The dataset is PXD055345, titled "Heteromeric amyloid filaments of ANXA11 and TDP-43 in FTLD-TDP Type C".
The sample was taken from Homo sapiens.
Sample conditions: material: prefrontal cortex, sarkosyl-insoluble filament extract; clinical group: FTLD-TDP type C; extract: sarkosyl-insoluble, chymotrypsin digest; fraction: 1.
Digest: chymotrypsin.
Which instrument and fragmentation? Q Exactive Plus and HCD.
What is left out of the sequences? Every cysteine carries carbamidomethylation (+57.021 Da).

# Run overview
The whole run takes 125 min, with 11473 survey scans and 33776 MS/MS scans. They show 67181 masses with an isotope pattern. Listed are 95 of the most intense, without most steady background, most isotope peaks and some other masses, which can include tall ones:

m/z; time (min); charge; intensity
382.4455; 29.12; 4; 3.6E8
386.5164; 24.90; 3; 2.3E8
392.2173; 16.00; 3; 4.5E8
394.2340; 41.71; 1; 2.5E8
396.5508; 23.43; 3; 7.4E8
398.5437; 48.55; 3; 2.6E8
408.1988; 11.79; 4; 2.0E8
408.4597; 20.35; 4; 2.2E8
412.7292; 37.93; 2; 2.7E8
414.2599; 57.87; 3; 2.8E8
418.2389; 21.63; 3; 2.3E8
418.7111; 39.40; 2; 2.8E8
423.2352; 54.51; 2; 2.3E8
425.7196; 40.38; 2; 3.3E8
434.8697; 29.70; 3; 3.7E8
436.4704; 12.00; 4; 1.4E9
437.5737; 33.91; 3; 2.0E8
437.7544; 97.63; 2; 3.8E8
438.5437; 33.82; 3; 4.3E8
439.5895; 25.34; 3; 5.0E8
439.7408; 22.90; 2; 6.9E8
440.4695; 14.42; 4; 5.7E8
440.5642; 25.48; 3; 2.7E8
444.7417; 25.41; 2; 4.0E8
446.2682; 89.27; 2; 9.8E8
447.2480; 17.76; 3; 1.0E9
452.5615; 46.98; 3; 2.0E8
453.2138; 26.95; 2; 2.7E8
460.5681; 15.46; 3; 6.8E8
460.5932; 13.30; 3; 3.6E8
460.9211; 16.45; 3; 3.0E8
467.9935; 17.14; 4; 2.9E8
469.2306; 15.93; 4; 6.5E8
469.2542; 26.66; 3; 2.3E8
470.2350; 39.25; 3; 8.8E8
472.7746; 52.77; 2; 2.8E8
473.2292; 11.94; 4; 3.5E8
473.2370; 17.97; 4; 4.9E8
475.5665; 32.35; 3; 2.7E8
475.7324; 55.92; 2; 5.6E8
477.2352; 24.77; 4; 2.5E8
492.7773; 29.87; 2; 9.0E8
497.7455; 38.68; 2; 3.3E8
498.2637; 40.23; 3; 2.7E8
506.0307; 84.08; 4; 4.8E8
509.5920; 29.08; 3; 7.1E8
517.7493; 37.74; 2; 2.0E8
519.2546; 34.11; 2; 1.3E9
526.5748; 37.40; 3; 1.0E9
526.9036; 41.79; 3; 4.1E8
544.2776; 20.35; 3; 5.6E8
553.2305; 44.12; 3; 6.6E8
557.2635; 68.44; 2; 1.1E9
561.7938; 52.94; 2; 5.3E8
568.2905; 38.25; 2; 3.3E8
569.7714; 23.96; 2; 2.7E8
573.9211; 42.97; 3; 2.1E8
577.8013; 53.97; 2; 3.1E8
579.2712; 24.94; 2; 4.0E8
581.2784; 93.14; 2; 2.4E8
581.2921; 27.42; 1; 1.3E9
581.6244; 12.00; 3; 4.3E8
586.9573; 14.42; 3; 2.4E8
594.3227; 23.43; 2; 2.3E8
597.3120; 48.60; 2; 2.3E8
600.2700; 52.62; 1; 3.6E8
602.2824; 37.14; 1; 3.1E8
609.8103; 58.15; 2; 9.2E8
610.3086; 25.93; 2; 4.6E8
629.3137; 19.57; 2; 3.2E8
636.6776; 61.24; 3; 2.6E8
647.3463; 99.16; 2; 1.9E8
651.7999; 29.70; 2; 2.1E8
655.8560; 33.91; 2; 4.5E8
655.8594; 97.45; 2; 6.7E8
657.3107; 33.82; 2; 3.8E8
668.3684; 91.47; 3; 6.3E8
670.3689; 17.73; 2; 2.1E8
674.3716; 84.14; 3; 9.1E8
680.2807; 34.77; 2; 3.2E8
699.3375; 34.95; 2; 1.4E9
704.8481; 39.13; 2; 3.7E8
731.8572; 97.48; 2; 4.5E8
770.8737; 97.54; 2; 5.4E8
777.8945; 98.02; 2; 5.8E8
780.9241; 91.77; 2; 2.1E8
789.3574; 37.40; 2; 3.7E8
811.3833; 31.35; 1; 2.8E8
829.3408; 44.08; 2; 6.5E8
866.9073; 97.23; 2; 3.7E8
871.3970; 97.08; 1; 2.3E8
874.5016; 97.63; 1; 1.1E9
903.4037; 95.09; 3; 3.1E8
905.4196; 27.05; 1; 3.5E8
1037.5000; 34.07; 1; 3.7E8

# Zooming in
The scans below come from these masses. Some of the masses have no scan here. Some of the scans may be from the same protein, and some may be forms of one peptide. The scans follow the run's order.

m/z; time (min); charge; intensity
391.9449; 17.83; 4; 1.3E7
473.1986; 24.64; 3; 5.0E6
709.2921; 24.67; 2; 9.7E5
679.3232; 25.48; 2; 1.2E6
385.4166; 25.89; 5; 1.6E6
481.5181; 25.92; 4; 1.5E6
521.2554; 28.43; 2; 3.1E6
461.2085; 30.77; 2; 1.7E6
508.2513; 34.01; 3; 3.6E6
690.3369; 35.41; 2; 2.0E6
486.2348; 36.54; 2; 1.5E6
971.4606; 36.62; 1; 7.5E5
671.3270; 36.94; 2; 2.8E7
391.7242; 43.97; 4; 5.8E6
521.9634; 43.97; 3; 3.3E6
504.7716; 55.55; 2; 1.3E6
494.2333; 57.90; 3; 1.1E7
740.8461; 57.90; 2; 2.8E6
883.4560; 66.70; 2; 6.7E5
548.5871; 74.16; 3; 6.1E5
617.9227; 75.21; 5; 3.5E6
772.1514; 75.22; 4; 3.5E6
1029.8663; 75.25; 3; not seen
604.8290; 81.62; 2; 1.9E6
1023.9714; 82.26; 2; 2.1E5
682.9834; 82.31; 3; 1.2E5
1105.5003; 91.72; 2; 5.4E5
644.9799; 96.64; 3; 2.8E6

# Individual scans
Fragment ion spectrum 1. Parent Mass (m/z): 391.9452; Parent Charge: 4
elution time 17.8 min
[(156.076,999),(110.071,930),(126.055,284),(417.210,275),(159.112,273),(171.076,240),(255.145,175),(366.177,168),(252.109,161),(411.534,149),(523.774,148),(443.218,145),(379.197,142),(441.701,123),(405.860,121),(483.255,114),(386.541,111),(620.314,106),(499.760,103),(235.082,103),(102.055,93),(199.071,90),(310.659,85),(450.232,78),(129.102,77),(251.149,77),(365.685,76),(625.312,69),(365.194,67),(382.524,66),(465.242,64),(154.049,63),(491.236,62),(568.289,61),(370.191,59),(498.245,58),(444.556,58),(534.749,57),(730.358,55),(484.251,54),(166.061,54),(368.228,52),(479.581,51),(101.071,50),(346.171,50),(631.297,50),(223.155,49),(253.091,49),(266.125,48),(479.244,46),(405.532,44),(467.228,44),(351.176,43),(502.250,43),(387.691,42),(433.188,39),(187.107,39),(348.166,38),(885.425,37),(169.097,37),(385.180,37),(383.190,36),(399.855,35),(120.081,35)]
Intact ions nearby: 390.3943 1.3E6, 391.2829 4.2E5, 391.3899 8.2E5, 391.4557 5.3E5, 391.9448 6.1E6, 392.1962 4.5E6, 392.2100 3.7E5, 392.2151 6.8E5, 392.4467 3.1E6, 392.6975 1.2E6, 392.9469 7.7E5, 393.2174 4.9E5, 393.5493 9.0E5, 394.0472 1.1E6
Ion assignments: 156.076 -> y1; 110.071 -> immonium H; 417.210 -> y10+++; 159.112 -> internal SV-CO; 255.145 -> y2; 366.177 -> y6-NH3++; 252.109 -> internal NH; 443.218 -> y7++; 379.197 -> y9+++; 483.255 -> y4; 620.314 -> y5; 499.760 -> y8++; 102.055 -> a1; 199.071 -> b2-H2O; 310.659 -> y5++; 450.232 -> y11+++; 251.149 -> internal HI; 365.685 -> y6-H2O++; 625.312 -> y10++; 365.194 -> internal NHI; 465.242 -> y4-H2O; 568.289 -> y9++; 730.358 -> y6-H2O; 368.228 -> y3; 479.581 -> y12+++ M+1; 101.071 -> immonium Q; 223.155 -> internal HI-CO; 253.091 -> internal HD; 266.125 -> internal HQ; 479.244 -> y12+++; 351.176 -> internal VNH; 502.250 -> internal NHIH; 387.691 -> prec-NH3++++; 187.107 -> internal SV; 885.425 -> y7; 169.097 -> internal SV-H2O; 399.855 -> b10+++
Likeliest peptide: ESVNHIHQHDIVH (0.99)

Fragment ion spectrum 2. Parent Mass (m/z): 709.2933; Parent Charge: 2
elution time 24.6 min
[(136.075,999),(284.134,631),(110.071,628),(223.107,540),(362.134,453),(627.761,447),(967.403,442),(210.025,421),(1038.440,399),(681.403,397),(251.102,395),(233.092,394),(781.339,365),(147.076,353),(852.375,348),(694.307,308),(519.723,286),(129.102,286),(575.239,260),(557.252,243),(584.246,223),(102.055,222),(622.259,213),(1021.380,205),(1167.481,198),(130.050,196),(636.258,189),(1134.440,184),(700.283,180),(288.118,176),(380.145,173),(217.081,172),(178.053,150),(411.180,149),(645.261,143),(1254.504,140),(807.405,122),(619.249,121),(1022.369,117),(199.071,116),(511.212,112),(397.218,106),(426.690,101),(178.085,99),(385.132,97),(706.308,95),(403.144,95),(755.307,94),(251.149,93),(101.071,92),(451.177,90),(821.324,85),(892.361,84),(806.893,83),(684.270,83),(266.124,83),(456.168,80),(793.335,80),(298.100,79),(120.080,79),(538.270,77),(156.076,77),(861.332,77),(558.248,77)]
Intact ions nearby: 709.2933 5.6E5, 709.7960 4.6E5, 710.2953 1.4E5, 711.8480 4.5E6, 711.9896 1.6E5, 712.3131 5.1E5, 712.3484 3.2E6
Ion assignments: 136.075 -> immonium Y; 284.134 -> y2; 110.071 -> immonium H; 223.107 -> a2; 362.134 -> b3-H2O; 627.761 -> y11++; 967.403 -> y8; 1038.440 -> y9; 251.102 -> b2; 233.092 -> b2-H2O; 781.339 -> y6; 147.076 -> y1; 852.375 -> y7; 694.307 -> y5; 519.723 -> y9++; 575.239 -> y10-H2O++; 557.252 -> y4; 584.246 -> y10++; 102.055 -> immonium E; 1167.481 -> y10; 130.050 -> y1-NH3; 636.258 -> b11++; 1134.440 -> b10; 700.283 -> prec-H2O++; 288.118 -> internal SEA; 380.145 -> b3; 217.081 -> internal SE; 411.180 -> internal HCI; 1254.504 -> y11; 619.249 -> y11-NH3++; 199.071 -> internal SE-H2O; 511.212 -> y9-NH3++; 397.218 -> y3; 426.690 -> y7++; 403.144 -> internal SEAD; 251.149 -> internal IH; 101.071 -> immonium Q; 451.177 -> b4; 266.124 -> y2-H2O; 456.168 -> internal ASHC; 861.332 -> b8
Likeliest peptide: YSEADASHCIHQ (0.99)

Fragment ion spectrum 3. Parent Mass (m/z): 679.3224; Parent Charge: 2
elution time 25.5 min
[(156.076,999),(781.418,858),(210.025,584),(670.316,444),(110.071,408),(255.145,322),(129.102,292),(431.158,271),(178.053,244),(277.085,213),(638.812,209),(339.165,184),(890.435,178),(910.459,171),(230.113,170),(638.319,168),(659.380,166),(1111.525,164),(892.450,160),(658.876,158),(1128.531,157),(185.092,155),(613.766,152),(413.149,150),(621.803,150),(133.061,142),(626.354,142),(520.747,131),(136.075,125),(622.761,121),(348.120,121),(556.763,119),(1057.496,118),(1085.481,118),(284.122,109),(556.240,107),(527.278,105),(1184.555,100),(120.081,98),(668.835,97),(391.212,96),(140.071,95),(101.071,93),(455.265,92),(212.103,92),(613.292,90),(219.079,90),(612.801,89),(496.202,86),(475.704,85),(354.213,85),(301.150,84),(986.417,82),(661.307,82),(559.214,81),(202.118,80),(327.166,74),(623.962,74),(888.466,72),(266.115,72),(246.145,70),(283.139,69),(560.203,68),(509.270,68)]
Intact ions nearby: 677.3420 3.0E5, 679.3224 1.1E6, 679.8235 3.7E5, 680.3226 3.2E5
Ion assignments: 156.076 -> y1; 781.418 -> y7; 670.316 -> prec-H2O++; 110.071 -> immonium H; 255.145 -> y2; 431.158 -> b4-NH3; 277.085 -> internal M(ox)E; 910.459 -> y8; 230.113 -> b2; 892.450 -> y8-H2O; 1128.531 -> y10; 626.354 -> internal PQTTVV; 348.120 -> internal AM(ox)E; 1057.496 -> y9; 1085.481 -> b10-H2O; 284.122 -> b3-NH3; 527.278 -> internal PQTTV; 1184.555 -> b11-H2O; 391.212 -> y7++; 101.071 -> a1; 455.265 -> y4; 212.103 -> b2-H2O; 219.079 -> internal AM(ox); 354.213 -> y3; 301.150 -> b3; 986.417 -> b9-H2O; 559.214 -> b5-H2O; 202.118 -> a2; 327.166 -> internal PQT; 283.139 -> b3-H2O; 560.203 -> b5-NH3
Likeliest peptide: QTAM(ox)EPQTTVVH (0.99)

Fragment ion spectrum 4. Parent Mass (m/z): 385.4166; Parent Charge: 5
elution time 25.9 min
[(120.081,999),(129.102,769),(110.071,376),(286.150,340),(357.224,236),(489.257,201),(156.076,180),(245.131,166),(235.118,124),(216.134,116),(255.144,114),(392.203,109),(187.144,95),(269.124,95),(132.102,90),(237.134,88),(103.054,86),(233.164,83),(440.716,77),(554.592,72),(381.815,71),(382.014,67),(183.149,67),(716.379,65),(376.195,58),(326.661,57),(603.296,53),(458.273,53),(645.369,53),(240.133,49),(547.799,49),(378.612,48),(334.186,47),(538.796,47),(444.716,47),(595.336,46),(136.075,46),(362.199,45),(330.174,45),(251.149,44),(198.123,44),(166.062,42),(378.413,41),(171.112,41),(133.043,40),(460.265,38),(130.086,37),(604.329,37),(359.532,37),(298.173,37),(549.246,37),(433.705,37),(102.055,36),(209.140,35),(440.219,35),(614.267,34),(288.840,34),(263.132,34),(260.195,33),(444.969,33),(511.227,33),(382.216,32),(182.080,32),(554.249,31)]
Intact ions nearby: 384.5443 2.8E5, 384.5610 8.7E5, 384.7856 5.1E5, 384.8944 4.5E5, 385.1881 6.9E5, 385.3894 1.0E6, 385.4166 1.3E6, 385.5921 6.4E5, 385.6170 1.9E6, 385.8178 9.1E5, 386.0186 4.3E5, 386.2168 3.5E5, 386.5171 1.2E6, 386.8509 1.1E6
Ion assignments: 110.071 -> immonium H; 489.257 -> y4; 156.076 -> y1; 245.131 -> y4++; 216.134 -> b2; 255.144 -> y2; 392.203 -> y3; 237.134 -> y2-H2O; 381.815 -> prec-H2O^5; 382.014 -> prec-NH3^5; 716.379 -> y6; 603.296 -> y5; 458.273 -> internal KNSK; 547.799 -> b10++; 334.186 -> internal PHV; 538.796 -> b10-H2O++; 595.336 -> b11-H2O++; 330.174 -> b3; 198.123 -> b2-H2O; 298.173 -> b8+++; 382.216 -> prec-NH3^5 M+1
Likeliest peptide: SKNSKPIHTTILNPHVH (0.99)

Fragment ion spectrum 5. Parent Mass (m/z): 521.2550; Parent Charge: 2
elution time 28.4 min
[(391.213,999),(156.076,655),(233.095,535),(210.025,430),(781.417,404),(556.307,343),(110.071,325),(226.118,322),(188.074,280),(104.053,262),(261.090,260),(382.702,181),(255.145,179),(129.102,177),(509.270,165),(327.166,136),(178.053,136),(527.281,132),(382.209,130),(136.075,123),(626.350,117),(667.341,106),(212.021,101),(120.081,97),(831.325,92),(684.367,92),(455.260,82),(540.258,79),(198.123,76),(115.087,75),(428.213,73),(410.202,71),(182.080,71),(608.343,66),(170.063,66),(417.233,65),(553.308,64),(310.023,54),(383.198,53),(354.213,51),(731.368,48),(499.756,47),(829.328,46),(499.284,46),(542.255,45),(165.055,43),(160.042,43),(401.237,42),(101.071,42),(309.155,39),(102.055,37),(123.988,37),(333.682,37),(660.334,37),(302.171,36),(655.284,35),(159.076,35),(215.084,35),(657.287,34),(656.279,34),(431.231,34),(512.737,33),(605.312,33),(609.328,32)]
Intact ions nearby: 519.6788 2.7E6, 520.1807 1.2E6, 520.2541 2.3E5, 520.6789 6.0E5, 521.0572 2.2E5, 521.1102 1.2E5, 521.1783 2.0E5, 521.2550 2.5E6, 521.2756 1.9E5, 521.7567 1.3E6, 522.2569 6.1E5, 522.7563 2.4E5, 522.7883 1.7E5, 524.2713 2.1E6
Compared with scan 3, the neutral mass is about 316.13 Da lighter. Shared peaks include scan 3's y1, y2, y3, y4, y7 and y7++.
Ion assignments: 391.213 -> y7++; 156.076 -> y1; 233.095 -> a2; 781.417 -> y7; 556.307 -> y5; 110.071 -> immonium H; 226.118 -> internal PQ; 104.053 -> immonium M; 261.090 -> b2; 382.702 -> y7-NH3++; 255.145 -> y2; 327.166 -> internal PQT; 527.281 -> internal PQTTV; 382.209 -> y7-H2O++; 626.350 -> internal PQTTVV; 667.341 -> y6-NH3; 684.367 -> y6; 455.260 -> y4; 198.123 -> internal PQ-CO; 428.213 -> internal PQTT; 354.213 -> y3; 401.237 -> internal TTVV; 101.071 -> immonium Q; 309.155 -> internal PQT-H2O; 102.055 -> immonium E; 333.682 -> y6-H2O++; 302.171 -> internal TTV; 512.737 -> prec-NH3++
Likeliest peptide: MEPQTTVVH (0.99)

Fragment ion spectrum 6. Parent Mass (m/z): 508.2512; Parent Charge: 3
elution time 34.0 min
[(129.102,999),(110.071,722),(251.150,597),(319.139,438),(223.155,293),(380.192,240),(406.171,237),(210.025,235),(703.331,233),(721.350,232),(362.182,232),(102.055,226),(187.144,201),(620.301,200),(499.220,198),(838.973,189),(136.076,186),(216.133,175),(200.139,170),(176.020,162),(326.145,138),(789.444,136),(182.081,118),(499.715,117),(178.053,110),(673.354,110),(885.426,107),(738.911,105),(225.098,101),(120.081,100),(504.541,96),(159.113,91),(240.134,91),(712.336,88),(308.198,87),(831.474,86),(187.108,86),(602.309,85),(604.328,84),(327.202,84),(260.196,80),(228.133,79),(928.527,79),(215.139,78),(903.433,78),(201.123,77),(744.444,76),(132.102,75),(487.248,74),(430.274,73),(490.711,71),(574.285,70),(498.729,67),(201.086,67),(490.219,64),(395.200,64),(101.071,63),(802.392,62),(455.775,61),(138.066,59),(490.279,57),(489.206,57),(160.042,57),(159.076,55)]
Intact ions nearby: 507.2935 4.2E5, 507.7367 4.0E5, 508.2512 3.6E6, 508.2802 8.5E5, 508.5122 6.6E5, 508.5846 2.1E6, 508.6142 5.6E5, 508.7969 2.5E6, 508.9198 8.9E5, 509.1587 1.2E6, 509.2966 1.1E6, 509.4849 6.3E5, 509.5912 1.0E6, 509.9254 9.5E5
Ion assignments: 110.071 -> immonium H; 319.139 -> y2; 406.171 -> y3; 721.350 -> y6; 102.055 -> immonium E; 620.301 -> y5; 136.076 -> immonium Y; 326.145 -> internal TSH; 182.081 -> y1; 673.354 -> b7; 885.426 -> b9-H2O; 159.113 -> a2; 712.336 -> y13++; 187.108 -> b2; 602.309 -> b6; 228.133 -> b5-H2O++; 903.433 -> b9; 802.392 -> b8; 489.206 -> y4-H2O
Likeliest peptide: VSKTGEAETITSHY (0.99)

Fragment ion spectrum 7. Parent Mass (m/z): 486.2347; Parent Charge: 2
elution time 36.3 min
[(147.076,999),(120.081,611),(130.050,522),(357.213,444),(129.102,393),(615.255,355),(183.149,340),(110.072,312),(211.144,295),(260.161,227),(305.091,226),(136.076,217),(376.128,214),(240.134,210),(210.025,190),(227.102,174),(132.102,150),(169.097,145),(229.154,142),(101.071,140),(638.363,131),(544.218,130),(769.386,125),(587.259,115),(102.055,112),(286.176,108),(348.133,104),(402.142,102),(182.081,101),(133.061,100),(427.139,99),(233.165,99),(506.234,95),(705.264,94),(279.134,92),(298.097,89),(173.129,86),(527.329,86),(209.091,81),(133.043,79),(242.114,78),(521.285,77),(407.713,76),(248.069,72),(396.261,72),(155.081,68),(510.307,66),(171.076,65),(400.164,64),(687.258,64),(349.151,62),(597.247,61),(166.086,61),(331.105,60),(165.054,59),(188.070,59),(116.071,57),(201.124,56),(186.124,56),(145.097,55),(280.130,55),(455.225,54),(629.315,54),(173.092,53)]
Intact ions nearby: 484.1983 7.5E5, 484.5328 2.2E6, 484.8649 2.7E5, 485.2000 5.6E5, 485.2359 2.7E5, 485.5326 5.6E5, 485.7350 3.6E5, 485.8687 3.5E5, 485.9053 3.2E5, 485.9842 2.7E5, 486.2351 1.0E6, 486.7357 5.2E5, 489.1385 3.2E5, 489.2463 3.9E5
Ion assignments: 147.076 -> y1; 130.050 -> y1-NH3; 357.213 -> y3; 615.255 -> b7; 260.161 -> y2; 305.091 -> b3; 376.128 -> b4; 240.134 -> internal APA; 101.071 -> immonium Q; 544.218 -> b6; 587.259 -> a7; 348.133 -> a4; 133.043 -> a1; 248.069 -> b2; 597.247 -> b7-H2O
Likeliest peptide: CSGAPAAPLQ (0.99)

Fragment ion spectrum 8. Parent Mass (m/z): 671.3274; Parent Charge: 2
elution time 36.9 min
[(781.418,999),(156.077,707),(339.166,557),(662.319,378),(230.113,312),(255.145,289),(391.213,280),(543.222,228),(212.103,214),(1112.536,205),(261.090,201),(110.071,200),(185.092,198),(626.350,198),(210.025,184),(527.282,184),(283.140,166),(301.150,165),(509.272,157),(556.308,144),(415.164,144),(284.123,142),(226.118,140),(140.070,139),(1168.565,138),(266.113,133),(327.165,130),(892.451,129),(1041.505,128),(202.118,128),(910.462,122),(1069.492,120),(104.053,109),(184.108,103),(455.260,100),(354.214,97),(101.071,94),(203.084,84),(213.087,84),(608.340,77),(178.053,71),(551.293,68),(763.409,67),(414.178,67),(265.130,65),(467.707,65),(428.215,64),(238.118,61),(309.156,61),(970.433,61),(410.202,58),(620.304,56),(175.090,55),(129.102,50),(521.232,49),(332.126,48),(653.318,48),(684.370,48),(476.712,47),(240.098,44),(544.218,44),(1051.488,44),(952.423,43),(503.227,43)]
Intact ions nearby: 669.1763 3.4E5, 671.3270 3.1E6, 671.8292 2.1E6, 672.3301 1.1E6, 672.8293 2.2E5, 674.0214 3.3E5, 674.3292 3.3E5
Against scan 3, this peptide measures about 15.99 Da lighter. Shared peaks include scan 3's b3, y1, y2, y3, y4, y7, y7++ and y8. Shifted by that mass: that scan's y9 to 1041.505, y10 to 1112.536.
Ion assignments: 781.418 -> y7; 156.077 -> y1; 662.319 -> prec-H2O++; 230.113 -> b2; 255.145 -> y2; 391.213 -> y7++; 543.222 -> b5-H2O; 212.103 -> b2-H2O; 1112.536 -> y10; 261.090 -> internal ME; 110.071 -> immonium H; 626.350 -> internal PQTTVV; 527.282 -> internal PQTTV; 283.140 -> b3-H2O; 301.150 -> b3; 556.308 -> y5; 415.164 -> b4-NH3; 284.123 -> b3-NH3; 226.118 -> internal PQ; 1168.565 -> b11-H2O; 327.165 -> internal PQT; 892.451 -> y8-H2O; 1041.505 -> y9; 202.118 -> a2; 910.462 -> y8; 1069.492 -> b10-H2O; 104.053 -> immonium M; 455.260 -> y4; 354.214 -> y3; 101.071 -> a1; 203.084 -> internal AM; 213.087 -> b2-NH3; 763.409 -> y7-H2O; 414.178 -> b4-H2O; 428.215 -> internal PQTT; 309.156 -> internal PQT-H2O; 970.433 -> b9-H2O; 175.090 -> internal AM-CO; 332.126 -> internal AME; 684.370 -> y6
Likeliest peptide: QTAMEPQTTVVH (0.99)

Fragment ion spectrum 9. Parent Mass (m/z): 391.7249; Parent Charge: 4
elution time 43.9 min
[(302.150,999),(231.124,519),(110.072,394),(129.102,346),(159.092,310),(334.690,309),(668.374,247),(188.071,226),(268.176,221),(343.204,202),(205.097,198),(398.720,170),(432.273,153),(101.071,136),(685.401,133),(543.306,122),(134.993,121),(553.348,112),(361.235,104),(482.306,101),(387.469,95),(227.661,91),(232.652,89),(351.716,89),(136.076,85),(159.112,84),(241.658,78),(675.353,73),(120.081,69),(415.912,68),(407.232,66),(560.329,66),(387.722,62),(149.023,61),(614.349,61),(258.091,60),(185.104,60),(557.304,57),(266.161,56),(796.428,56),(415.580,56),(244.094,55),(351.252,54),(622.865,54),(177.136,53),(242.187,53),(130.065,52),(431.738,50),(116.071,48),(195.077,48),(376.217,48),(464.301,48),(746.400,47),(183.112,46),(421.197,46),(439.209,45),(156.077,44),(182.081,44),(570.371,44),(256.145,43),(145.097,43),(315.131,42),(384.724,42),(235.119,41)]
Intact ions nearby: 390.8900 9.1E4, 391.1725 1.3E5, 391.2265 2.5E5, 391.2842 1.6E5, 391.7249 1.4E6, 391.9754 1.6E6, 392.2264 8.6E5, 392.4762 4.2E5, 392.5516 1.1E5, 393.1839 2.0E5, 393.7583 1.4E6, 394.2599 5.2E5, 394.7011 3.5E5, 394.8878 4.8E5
Ion assignments: 302.150 -> y2; 110.072 -> immonium H; 159.092 -> immonium W; 334.690 -> b6-NH3++; 668.374 -> b6-NH3; 268.176 -> b2-NH3; 343.204 -> b6++; 205.097 -> y1; 398.720 -> b7-NH3++; 101.071 -> immonium Q; 685.401 -> b6; 553.348 -> b5-NH3; 482.306 -> b4-NH3; 387.469 -> prec-NH3++++; 241.658 -> b4-NH3++; 407.232 -> b7++; 387.722 -> prec-NH3++++ M+1; 266.161 -> internal KH; 796.428 -> b7-NH3; 244.094 -> internal DQ; 622.865 -> b11-H2O++; 242.187 -> internal LK; 376.217 -> y6++; 421.197 -> y3-H2O; 439.209 -> y3; 570.371 -> b5; 315.131 -> internal ADQ; 235.119 -> internal HP
Likeliest peptide: KRITADQALKHPW (0.99)

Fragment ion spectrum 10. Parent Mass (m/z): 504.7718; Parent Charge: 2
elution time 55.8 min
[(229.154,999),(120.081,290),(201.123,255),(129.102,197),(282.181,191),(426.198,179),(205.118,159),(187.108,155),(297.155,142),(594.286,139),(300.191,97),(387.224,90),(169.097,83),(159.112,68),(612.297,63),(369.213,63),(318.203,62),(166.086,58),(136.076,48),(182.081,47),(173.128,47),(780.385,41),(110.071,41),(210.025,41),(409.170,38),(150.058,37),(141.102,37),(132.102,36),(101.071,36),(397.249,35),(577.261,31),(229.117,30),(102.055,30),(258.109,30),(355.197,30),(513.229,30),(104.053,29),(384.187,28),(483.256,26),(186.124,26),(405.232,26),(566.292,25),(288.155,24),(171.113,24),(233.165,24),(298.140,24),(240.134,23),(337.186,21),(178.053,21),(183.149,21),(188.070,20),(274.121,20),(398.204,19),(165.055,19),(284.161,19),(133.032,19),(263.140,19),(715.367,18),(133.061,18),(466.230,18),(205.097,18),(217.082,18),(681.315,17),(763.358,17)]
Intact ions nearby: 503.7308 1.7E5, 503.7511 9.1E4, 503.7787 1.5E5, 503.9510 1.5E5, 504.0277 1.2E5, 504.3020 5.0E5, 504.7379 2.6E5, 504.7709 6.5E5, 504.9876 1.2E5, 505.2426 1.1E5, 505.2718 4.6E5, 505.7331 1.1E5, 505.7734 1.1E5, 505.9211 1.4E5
Ion assignments: 229.154 -> y2; 282.181 -> y3-H2O; 426.198 -> internal PAQE; 187.108 -> b2; 297.155 -> internal PAQ; 594.286 -> b6-H2O; 300.191 -> y3; 169.097 -> b2-H2O; 159.112 -> a2; 612.297 -> b6; 780.385 -> b8; 132.102 -> y1; 101.071 -> immonium Q; 397.249 -> y4; 102.055 -> immonium E; 258.109 -> internal QE; 355.197 -> b4; 384.187 -> internal SPAQ; 483.256 -> b5; 298.140 -> internal EPA; 337.186 -> b4-H2O; 284.161 -> b3; 466.230 -> b5-NH3; 763.358 -> b8-NH3
Likeliest peptide: VSPAQEPAPL (0.99)

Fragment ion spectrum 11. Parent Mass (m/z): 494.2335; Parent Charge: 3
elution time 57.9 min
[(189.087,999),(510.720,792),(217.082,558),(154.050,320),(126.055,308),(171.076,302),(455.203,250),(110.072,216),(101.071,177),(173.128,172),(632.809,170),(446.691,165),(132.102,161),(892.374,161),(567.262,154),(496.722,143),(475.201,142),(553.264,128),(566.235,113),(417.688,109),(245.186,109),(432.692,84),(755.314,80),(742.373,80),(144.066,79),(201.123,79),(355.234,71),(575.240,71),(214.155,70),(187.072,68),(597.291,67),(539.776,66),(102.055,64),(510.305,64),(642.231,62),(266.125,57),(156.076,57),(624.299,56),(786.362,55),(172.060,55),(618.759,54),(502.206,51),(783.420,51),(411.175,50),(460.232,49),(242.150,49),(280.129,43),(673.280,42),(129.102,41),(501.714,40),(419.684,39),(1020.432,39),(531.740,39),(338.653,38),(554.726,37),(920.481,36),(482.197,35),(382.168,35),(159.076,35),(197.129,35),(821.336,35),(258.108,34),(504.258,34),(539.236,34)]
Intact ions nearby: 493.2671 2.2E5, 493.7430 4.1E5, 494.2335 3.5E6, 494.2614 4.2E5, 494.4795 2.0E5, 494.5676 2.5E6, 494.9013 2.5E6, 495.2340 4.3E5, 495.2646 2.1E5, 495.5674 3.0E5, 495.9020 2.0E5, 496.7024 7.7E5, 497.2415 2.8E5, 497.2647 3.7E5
Ion assignments: 189.087 -> a2; 217.082 -> b2; 110.072 -> immonium H; 101.071 -> immonium Q; 632.809 -> y11++; 132.102 -> y1; 245.186 -> y2; 355.234 -> y3-H2O; 597.291 -> y10++; 539.776 -> y9++; 102.055 -> immonium E; 510.305 -> y4; 624.299 -> y11-NH3++; 618.759 -> b11++; 783.420 -> y6; 554.726 -> b10++; 920.481 -> y7; 258.108 -> internal ADA; 504.258 -> y8++; 539.236 -> internal CIHQ
Likeliest peptide: SEADASHCIHQIL (0.99)

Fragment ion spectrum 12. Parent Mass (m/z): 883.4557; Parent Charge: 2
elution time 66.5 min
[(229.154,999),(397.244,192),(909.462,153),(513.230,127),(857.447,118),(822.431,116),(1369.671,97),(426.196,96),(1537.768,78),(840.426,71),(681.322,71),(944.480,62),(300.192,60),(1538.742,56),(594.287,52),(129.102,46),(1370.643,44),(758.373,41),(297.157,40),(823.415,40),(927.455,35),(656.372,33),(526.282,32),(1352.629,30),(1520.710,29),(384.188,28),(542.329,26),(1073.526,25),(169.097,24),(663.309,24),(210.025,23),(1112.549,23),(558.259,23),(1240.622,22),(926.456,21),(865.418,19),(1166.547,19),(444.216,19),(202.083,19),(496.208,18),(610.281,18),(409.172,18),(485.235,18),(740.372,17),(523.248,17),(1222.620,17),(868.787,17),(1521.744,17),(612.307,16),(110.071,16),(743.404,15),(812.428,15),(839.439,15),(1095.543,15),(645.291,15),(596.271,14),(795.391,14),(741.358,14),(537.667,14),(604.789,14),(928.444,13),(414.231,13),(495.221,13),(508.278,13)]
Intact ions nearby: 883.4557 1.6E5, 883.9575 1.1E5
Relative to scan 10, the neutral mass is about 757.37 Da heavier. Shared peaks include that scan's y2, y3 and y4. Moved by the same mass: scan 10's b2 to 944.480 (b9 here), b4 to 1112.549 (b11 here), b5 to 1240.622 (b12 here), b6 to 1369.671 (b13 here), b8 to 1537.768 (b15 here).
Ion assignments: 229.154 -> y2; 397.244 -> y4; 909.462 -> y9; 857.447 -> b8; 822.431 -> y8; 1369.671 -> b13; 426.196 -> internal PAQE; 1537.768 -> b15; 840.426 -> b8-NH3; 944.480 -> b9; 300.192 -> y3; 594.287 -> internal PAQEPA; 758.373 -> b7; 297.157 -> internal PAQ; 927.455 -> b9-NH3; 526.282 -> y5; 1352.629 -> b13-NH3; 1520.710 -> b15-NH3; 384.188 -> internal SPAQ; 169.097 -> internal PA; 1112.549 -> b11; 558.259 -> b5; 1240.622 -> b12; 926.456 -> b9-H2O; 444.216 -> b4; 202.083 -> b2; 740.372 -> b7-H2O; 523.248 -> internal PAQEP; 1222.620 -> b12-H2O; 612.307 -> b12-NH3++; 839.439 -> b8-H2O; 1095.543 -> b11-NH3; 645.291 -> b6; 741.358 -> b7-NH3; 414.231 -> internal NSLV; 508.278 -> y5-H2O
Likeliest peptide: SNNKNSLVSPAQEPAPL (0.99)

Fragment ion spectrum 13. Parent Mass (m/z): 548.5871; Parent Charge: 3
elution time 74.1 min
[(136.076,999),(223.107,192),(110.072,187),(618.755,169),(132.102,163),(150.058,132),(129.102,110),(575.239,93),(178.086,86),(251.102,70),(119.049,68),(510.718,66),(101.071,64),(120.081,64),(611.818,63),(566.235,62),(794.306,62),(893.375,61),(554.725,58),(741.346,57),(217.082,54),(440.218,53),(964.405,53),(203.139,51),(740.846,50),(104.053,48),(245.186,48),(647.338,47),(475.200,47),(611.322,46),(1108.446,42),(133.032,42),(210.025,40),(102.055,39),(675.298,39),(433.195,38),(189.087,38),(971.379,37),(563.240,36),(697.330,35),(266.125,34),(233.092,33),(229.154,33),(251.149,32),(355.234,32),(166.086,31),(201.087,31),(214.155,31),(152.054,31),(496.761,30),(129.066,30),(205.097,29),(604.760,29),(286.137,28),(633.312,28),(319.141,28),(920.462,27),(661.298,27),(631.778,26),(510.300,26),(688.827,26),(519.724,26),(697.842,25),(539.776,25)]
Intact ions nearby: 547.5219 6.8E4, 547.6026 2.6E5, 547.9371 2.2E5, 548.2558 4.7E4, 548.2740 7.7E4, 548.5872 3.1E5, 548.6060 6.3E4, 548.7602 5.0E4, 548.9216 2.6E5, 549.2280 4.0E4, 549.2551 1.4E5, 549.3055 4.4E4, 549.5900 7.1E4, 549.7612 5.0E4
Against scan 11, this peptide measures about 163.06 Da heavier. The peaks in common include that scan's y1, y2, y4 and y9++.
Ion assignments: 136.076 -> immonium Y; 223.107 -> a2; 110.072 -> immonium H; 132.102 -> y1; 251.102 -> b2; 101.071 -> immonium Q; 741.346 -> y13++ M+1; 217.082 -> internal SE; 740.846 -> y13++; 245.186 -> y2; 102.055 -> immonium E; 189.087 -> internal SE-CO; 697.330 -> y12++; 266.125 -> internal HQ; 233.092 -> b2-H2O; 251.149 -> internal IH; 355.234 -> y3-H2O; 201.087 -> internal EA; 510.300 -> y4; 539.776 -> y9++
Likeliest peptide: YSEADASHCIHQIL (0.99)

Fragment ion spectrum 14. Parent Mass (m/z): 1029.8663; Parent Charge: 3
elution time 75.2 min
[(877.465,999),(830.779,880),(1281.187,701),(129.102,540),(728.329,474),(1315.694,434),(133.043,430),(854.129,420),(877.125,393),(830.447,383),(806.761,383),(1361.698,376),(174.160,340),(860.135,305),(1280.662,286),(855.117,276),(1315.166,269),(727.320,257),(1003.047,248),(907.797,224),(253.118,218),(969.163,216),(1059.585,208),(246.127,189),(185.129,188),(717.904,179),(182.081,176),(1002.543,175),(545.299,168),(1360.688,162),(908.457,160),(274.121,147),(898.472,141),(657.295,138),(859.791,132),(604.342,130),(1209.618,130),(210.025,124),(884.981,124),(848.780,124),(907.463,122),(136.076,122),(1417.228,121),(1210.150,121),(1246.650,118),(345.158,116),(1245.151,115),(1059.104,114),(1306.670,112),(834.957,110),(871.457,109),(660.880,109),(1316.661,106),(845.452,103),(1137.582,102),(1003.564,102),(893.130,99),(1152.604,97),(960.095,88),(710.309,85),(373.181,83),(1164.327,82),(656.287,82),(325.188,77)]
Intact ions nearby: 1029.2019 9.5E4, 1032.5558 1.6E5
Ion assignments: 133.043 -> immonium C(cam); 1280.662 -> b24++; 1003.047 -> b18++ M+1; 253.118 -> y2; 717.904 -> b13++; 182.081 -> y1; 1002.543 -> b18++; 545.299 -> b5; 1360.688 -> b25++; 604.342 -> b11++; 1209.618 -> b22++; 136.076 -> immonium Y; 1417.228 -> b26++; 1245.151 -> b23++; 1059.104 -> b19++; 834.957 -> b15++; 660.880 -> b12++
Likeliest peptide: SKNSKPIHTTILNPHVHVIGEDAACIAY via the M+2 peak (0.90)

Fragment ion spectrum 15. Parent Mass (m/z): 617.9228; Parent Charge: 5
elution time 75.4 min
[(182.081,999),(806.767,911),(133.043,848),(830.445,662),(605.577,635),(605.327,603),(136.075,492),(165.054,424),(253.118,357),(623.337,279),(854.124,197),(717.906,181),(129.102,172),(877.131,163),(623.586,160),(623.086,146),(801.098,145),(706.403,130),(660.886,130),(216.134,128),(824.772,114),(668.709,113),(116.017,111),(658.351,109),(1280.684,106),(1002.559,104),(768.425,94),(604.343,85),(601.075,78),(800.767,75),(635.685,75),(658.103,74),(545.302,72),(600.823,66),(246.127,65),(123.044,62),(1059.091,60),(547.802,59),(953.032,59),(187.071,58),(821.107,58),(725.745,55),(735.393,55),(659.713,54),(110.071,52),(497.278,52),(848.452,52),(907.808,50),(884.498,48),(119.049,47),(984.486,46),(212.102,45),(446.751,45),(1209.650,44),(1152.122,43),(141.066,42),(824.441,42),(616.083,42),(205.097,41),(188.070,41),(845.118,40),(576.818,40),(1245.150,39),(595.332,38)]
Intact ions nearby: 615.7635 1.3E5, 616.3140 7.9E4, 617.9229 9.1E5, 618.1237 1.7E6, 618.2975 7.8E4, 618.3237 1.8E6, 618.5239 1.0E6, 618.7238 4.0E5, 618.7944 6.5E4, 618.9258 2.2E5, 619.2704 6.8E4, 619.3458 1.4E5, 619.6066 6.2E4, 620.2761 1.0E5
Ion assignments: 182.081 -> y1; 806.767 -> b22+++; 133.043 -> immonium C(cam); 830.445 -> b23+++; 136.075 -> immonium Y; 253.118 -> y2; 854.124 -> b24+++; 717.906 -> b13++; 706.403 -> b19+++; 660.886 -> b12++; 216.134 -> b2; 668.709 -> b18+++; 1280.684 -> b24++; 1002.559 -> b18++; 768.425 -> b21+++; 604.343 -> b11++; 635.685 -> b17+++; 545.302 -> b5; 1059.091 -> b19++; 547.802 -> b10++; 953.032 -> b17++; 187.071 -> internal GE; 110.071 -> immonium H; 497.278 -> b9++; 884.498 -> b16++; 212.102 -> internal NP; 446.751 -> b8++; 1209.650 -> b22++; 595.332 -> b11-H2O++
Likeliest peptide: SKNSKPIHTTILNPHVHVIGEDAACIAY (0.99)

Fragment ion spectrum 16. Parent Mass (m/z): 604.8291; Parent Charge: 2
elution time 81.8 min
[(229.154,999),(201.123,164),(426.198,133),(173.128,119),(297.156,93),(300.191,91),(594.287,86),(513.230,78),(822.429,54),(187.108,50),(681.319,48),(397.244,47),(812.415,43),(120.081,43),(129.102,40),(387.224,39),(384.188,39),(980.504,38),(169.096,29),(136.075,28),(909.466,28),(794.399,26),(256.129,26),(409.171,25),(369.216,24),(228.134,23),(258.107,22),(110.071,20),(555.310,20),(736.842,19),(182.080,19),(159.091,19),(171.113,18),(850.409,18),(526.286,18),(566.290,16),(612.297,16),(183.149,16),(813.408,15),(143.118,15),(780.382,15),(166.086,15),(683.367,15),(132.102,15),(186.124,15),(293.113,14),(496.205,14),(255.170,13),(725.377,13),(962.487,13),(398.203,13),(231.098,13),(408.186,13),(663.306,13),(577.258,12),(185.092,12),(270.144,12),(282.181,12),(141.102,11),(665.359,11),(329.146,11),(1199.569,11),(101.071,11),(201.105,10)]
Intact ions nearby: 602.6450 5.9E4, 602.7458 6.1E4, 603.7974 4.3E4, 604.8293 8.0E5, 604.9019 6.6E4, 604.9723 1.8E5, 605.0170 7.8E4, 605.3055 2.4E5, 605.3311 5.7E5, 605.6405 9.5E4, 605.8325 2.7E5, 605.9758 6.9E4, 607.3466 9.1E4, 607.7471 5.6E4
Against scan 10, this peptide measures about 200.11 Da heavier. Recurring here: scan 10's y1, y2 and y4. Moved by the same mass: that scan's b2 to 387.224 (b4 here), b4 to 555.310 (b6 here), b5 to 683.367 (b7 here), b6 to 812.415 (b8 here), b8 to 980.504 (b10 here).
Ion assignments: 229.154 -> y2; 201.123 -> b2; 426.198 -> internal PAQE; 173.128 -> a2; 297.156 -> internal PAQ; 300.191 -> b3; 594.287 -> internal PAQEPA; 822.429 -> y8; 187.108 -> internal VS; 397.244 -> y4; 812.415 -> b8; 387.224 -> b4; 384.188 -> internal SPAQ; 980.504 -> b10; 169.096 -> internal PA; 909.466 -> b9; 794.399 -> b8-H2O; 256.129 -> internal SPA; 369.216 -> b4-H2O; 258.107 -> internal QE; 555.310 -> b6; 526.286 -> y5; 683.367 -> b7; 132.102 -> y1; 725.377 -> y7; 962.487 -> b10-H2O; 185.092 -> internal SP; 282.181 -> b3-H2O; 141.102 -> internal PA-CO; 665.359 -> b7-H2O; 329.146 -> internal AQE; 101.071 -> immonium Q
Likeliest peptide: SLVSPAQEPAPL (0.99)

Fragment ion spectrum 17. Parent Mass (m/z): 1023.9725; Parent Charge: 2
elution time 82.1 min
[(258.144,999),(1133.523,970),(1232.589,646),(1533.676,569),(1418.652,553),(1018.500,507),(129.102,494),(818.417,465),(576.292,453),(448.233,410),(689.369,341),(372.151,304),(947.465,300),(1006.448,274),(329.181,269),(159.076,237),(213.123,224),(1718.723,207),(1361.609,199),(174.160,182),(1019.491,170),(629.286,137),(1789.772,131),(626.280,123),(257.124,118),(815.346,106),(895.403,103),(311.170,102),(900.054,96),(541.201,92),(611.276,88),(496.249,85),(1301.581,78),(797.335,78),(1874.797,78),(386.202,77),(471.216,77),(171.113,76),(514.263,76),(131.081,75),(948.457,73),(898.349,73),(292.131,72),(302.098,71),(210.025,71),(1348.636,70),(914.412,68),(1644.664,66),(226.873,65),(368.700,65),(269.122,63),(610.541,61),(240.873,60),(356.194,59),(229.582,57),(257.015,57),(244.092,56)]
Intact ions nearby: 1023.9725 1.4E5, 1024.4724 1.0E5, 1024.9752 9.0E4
Ion assignments: 258.144 -> b3; 1133.523 -> y9; 1232.589 -> y10; 1533.676 -> y13; 1418.652 -> y12; 1018.500 -> y8; 818.417 -> y6; 576.292 -> y4; 448.233 -> y3; 689.369 -> y5; 372.151 -> internal AGQD; 947.465 -> y7; 329.181 -> b4; 159.076 -> b2; 629.286 -> b7; 257.124 -> internal AGQ; 815.346 -> b9; 895.403 -> y16++; 311.170 -> b4-H2O; 611.276 -> b7-H2O; 496.249 -> b6-H2O; 797.335 -> b9-H2O; 386.202 -> b5; 171.113 -> internal AV; 514.263 -> b6; 131.081 -> a2; 292.131 -> y2; 302.098 -> internal DGE; 914.412 -> b10; 356.194 -> internal VAGQ; 244.092 -> internal QD
Likeliest peptide: SAVAGQDGEVDAEELQRCL (0.99)

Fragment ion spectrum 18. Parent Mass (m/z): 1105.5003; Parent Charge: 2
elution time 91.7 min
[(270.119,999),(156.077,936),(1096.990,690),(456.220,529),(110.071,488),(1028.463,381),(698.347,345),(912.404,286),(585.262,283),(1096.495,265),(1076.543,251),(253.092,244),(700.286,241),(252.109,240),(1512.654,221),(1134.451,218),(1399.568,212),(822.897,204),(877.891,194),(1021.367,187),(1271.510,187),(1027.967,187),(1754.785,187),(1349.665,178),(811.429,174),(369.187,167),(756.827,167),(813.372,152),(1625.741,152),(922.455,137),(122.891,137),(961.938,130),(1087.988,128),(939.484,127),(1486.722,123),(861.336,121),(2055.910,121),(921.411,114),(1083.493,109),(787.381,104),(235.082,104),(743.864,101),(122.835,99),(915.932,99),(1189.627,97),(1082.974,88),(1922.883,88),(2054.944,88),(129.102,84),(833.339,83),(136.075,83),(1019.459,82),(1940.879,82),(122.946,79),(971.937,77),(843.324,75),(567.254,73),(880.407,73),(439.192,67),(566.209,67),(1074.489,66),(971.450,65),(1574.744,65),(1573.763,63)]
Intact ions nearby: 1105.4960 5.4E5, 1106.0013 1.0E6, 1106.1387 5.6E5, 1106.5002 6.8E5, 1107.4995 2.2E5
Relative to scan 13, the neutral mass is about 566.25 Da heavier. Moved by the same mass, divided by the ion's charge: scan 13's y1 to 698.347 (y6 here), y2 to 811.429 (y7 here), y4 to 1076.543 (y9 here), y9++ to 822.897 (y14++ here).
Ion assignments: 270.119 -> y2; 156.077 -> y1; 1096.990 -> prec-NH3++; 456.220 -> y4; 110.071 -> immonium H; 1028.463 -> b18++ M+1; 698.347 -> y6; 912.404 -> b16-H2O++; 585.262 -> y5; 1096.495 -> prec-H2O++; 1076.543 -> y9; 253.092 -> y2-NH3; 700.286 -> b12++; 252.109 -> y2-H2O; 1512.654 -> b13; 1134.451 -> b10; 1399.568 -> b12; 822.897 -> y14++; 877.891 -> b15++; 1021.367 -> b9; 1271.510 -> b11; 1027.967 -> b18++; 1754.785 -> b15; 1349.665 -> y11; 811.429 -> y7; 369.187 -> y3; 756.827 -> b13++; 813.372 -> b14++; 1625.741 -> b14; 922.455 -> y8-NH3; 961.938 -> b17-H2O++; 939.484 -> y8; 1486.722 -> y12; 861.336 -> b8; 921.411 -> b16++; 787.381 -> y13++; 743.864 -> y12++; 915.932 -> y16++; 1189.627 -> y10; 1922.883 -> b17-H2O; 833.339 -> a8; 136.075 -> immonium Y; 1019.459 -> b18-NH3++; 1940.879 -> b17; 971.937 -> y17-NH3++; 843.324 -> b8-H2O; 567.254 -> y5-H2O; 880.407 -> y15++; 439.192 -> y4-NH3; 566.209 -> b5; 971.450 -> y17-H2O++; 1573.763 -> y13
Likeliest peptide: YSEADASHCIHQILESVNH (0.99)

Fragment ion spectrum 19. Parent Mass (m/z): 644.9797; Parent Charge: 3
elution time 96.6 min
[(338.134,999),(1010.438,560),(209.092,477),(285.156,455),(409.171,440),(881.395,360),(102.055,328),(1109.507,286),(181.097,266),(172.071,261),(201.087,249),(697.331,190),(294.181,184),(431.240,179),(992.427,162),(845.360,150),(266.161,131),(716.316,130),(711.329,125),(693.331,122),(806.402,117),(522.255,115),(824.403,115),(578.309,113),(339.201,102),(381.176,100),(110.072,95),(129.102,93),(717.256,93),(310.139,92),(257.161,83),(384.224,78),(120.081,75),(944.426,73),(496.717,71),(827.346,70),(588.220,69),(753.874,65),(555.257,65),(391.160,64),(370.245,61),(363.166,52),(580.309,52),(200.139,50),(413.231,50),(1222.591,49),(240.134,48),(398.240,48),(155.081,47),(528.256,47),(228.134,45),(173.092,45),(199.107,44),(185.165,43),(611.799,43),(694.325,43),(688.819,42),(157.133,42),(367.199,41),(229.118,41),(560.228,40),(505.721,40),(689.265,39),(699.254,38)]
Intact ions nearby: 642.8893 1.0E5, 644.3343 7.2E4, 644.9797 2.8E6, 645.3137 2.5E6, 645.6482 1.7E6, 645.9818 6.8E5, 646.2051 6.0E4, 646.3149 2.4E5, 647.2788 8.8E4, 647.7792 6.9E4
Ion assignments: 338.134 -> b3-H2O; 1010.438 -> y8; 209.092 -> b2-H2O; 285.156 -> internal LGN; 409.171 -> b4-H2O; 881.395 -> y7; 102.055 -> a1; 1109.507 -> y9; 172.071 -> internal GN; 201.087 -> internal EA; 697.331 -> y12++; 294.181 -> y2; 431.240 -> y3; 992.427 -> y8-H2O; 266.161 -> internal HK; 711.329 -> b7; 693.331 -> y5; 806.402 -> b8-H2O; 522.255 -> b5-H2O; 578.309 -> y4; 110.072 -> immonium H; 384.224 -> internal GNLV; 120.081 -> immonium F; 496.717 -> y8-H2O++; 753.874 -> y13++; 555.257 -> y9++; 200.139 -> internal NL-CO; 413.231 -> y3-H2O; 1222.591 -> y10; 398.240 -> internal LGNL; 528.256 -> internal DFHK; 228.134 -> internal NL; 173.092 -> internal EA-CO; 199.107 -> a2; 611.799 -> y10++; 688.819 -> y12-NH3++; 229.118 -> internal VE; 505.721 -> y8++
Likeliest peptide: EPEALGNLVEGMDFHKF (0.99)

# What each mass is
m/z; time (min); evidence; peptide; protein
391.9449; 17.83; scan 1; ESVNHIHQHDIVH; CAMK2G
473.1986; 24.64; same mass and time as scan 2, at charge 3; YSEADASHCIHQ; CAMK2G
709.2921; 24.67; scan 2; YSEADASHCIHQ; CAMK2G
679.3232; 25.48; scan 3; QTAM(ox)EPQTTVVH; CAMK2G
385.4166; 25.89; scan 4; SKNSKPIHTTILNPHVH; CAMK2G
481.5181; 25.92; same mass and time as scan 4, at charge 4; SKNSKPIHTTILNPHVH; CAMK2G
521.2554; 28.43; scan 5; MEPQTTVVH; CAMK2G
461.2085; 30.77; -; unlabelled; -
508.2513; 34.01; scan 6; VSKTGEAETITSHY; KDELR1
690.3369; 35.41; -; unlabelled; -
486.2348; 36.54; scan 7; CSGAPAAPLQ; CAMK2G
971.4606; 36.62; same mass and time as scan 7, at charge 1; CSGAPAAPLQ; CAMK2G
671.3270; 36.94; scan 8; QTAMEPQTTVVH; CAMK2G
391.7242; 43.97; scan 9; KRITADQALKHPW; CAMK2G
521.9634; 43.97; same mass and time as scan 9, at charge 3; KRITADQALKHPW; CAMK2G
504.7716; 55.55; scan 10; VSPAQEPAPL; CAMK2G
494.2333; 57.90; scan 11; SEADASHCIHQIL; CAMK2G
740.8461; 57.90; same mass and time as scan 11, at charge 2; SEADASHCIHQIL; CAMK2G
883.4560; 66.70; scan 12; SNNKNSLVSPAQEPAPL; CAMK2G
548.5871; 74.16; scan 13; YSEADASHCIHQIL; CAMK2G
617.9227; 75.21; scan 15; SKNSKPIHTTILNPHVHVIGEDAACIAY; CAMK2G
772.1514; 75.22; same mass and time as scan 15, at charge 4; SKNSKPIHTTILNPHVHVIGEDAACIAY; CAMK2G
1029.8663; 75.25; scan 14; SKNSKPIHTTILNPHVHVIGEDAACIAY via the M+2 peak; CAMK2G
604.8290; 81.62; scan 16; SLVSPAQEPAPL; CAMK2G
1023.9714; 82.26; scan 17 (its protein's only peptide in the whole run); SAVAGQDGEVDAEELQRCL; GCA (rests on one peptide)
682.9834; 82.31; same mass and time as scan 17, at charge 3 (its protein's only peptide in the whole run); SAVAGQDGEVDAEELQRCL; GCA (rests on one peptide)
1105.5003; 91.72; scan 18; YSEADASHCIHQILESVNH; CAMK2G
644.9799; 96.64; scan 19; EPEALGNLVEGMDFHKF; CAMK2G

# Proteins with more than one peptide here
- Scans 1, 2, 3, 4, 5, 7, 8, 9, 10, 11, 12, 13, 14, 15, 16, 18 and 19: 15 peptides of Calcium/calmodulin-dependent protein kinase type II subunit gamma (CAMK2G, Q13555). These scans cover residues 108-134, 259-271, 344-372, 461-477, 484-511 and 549-558 of its 558 residues.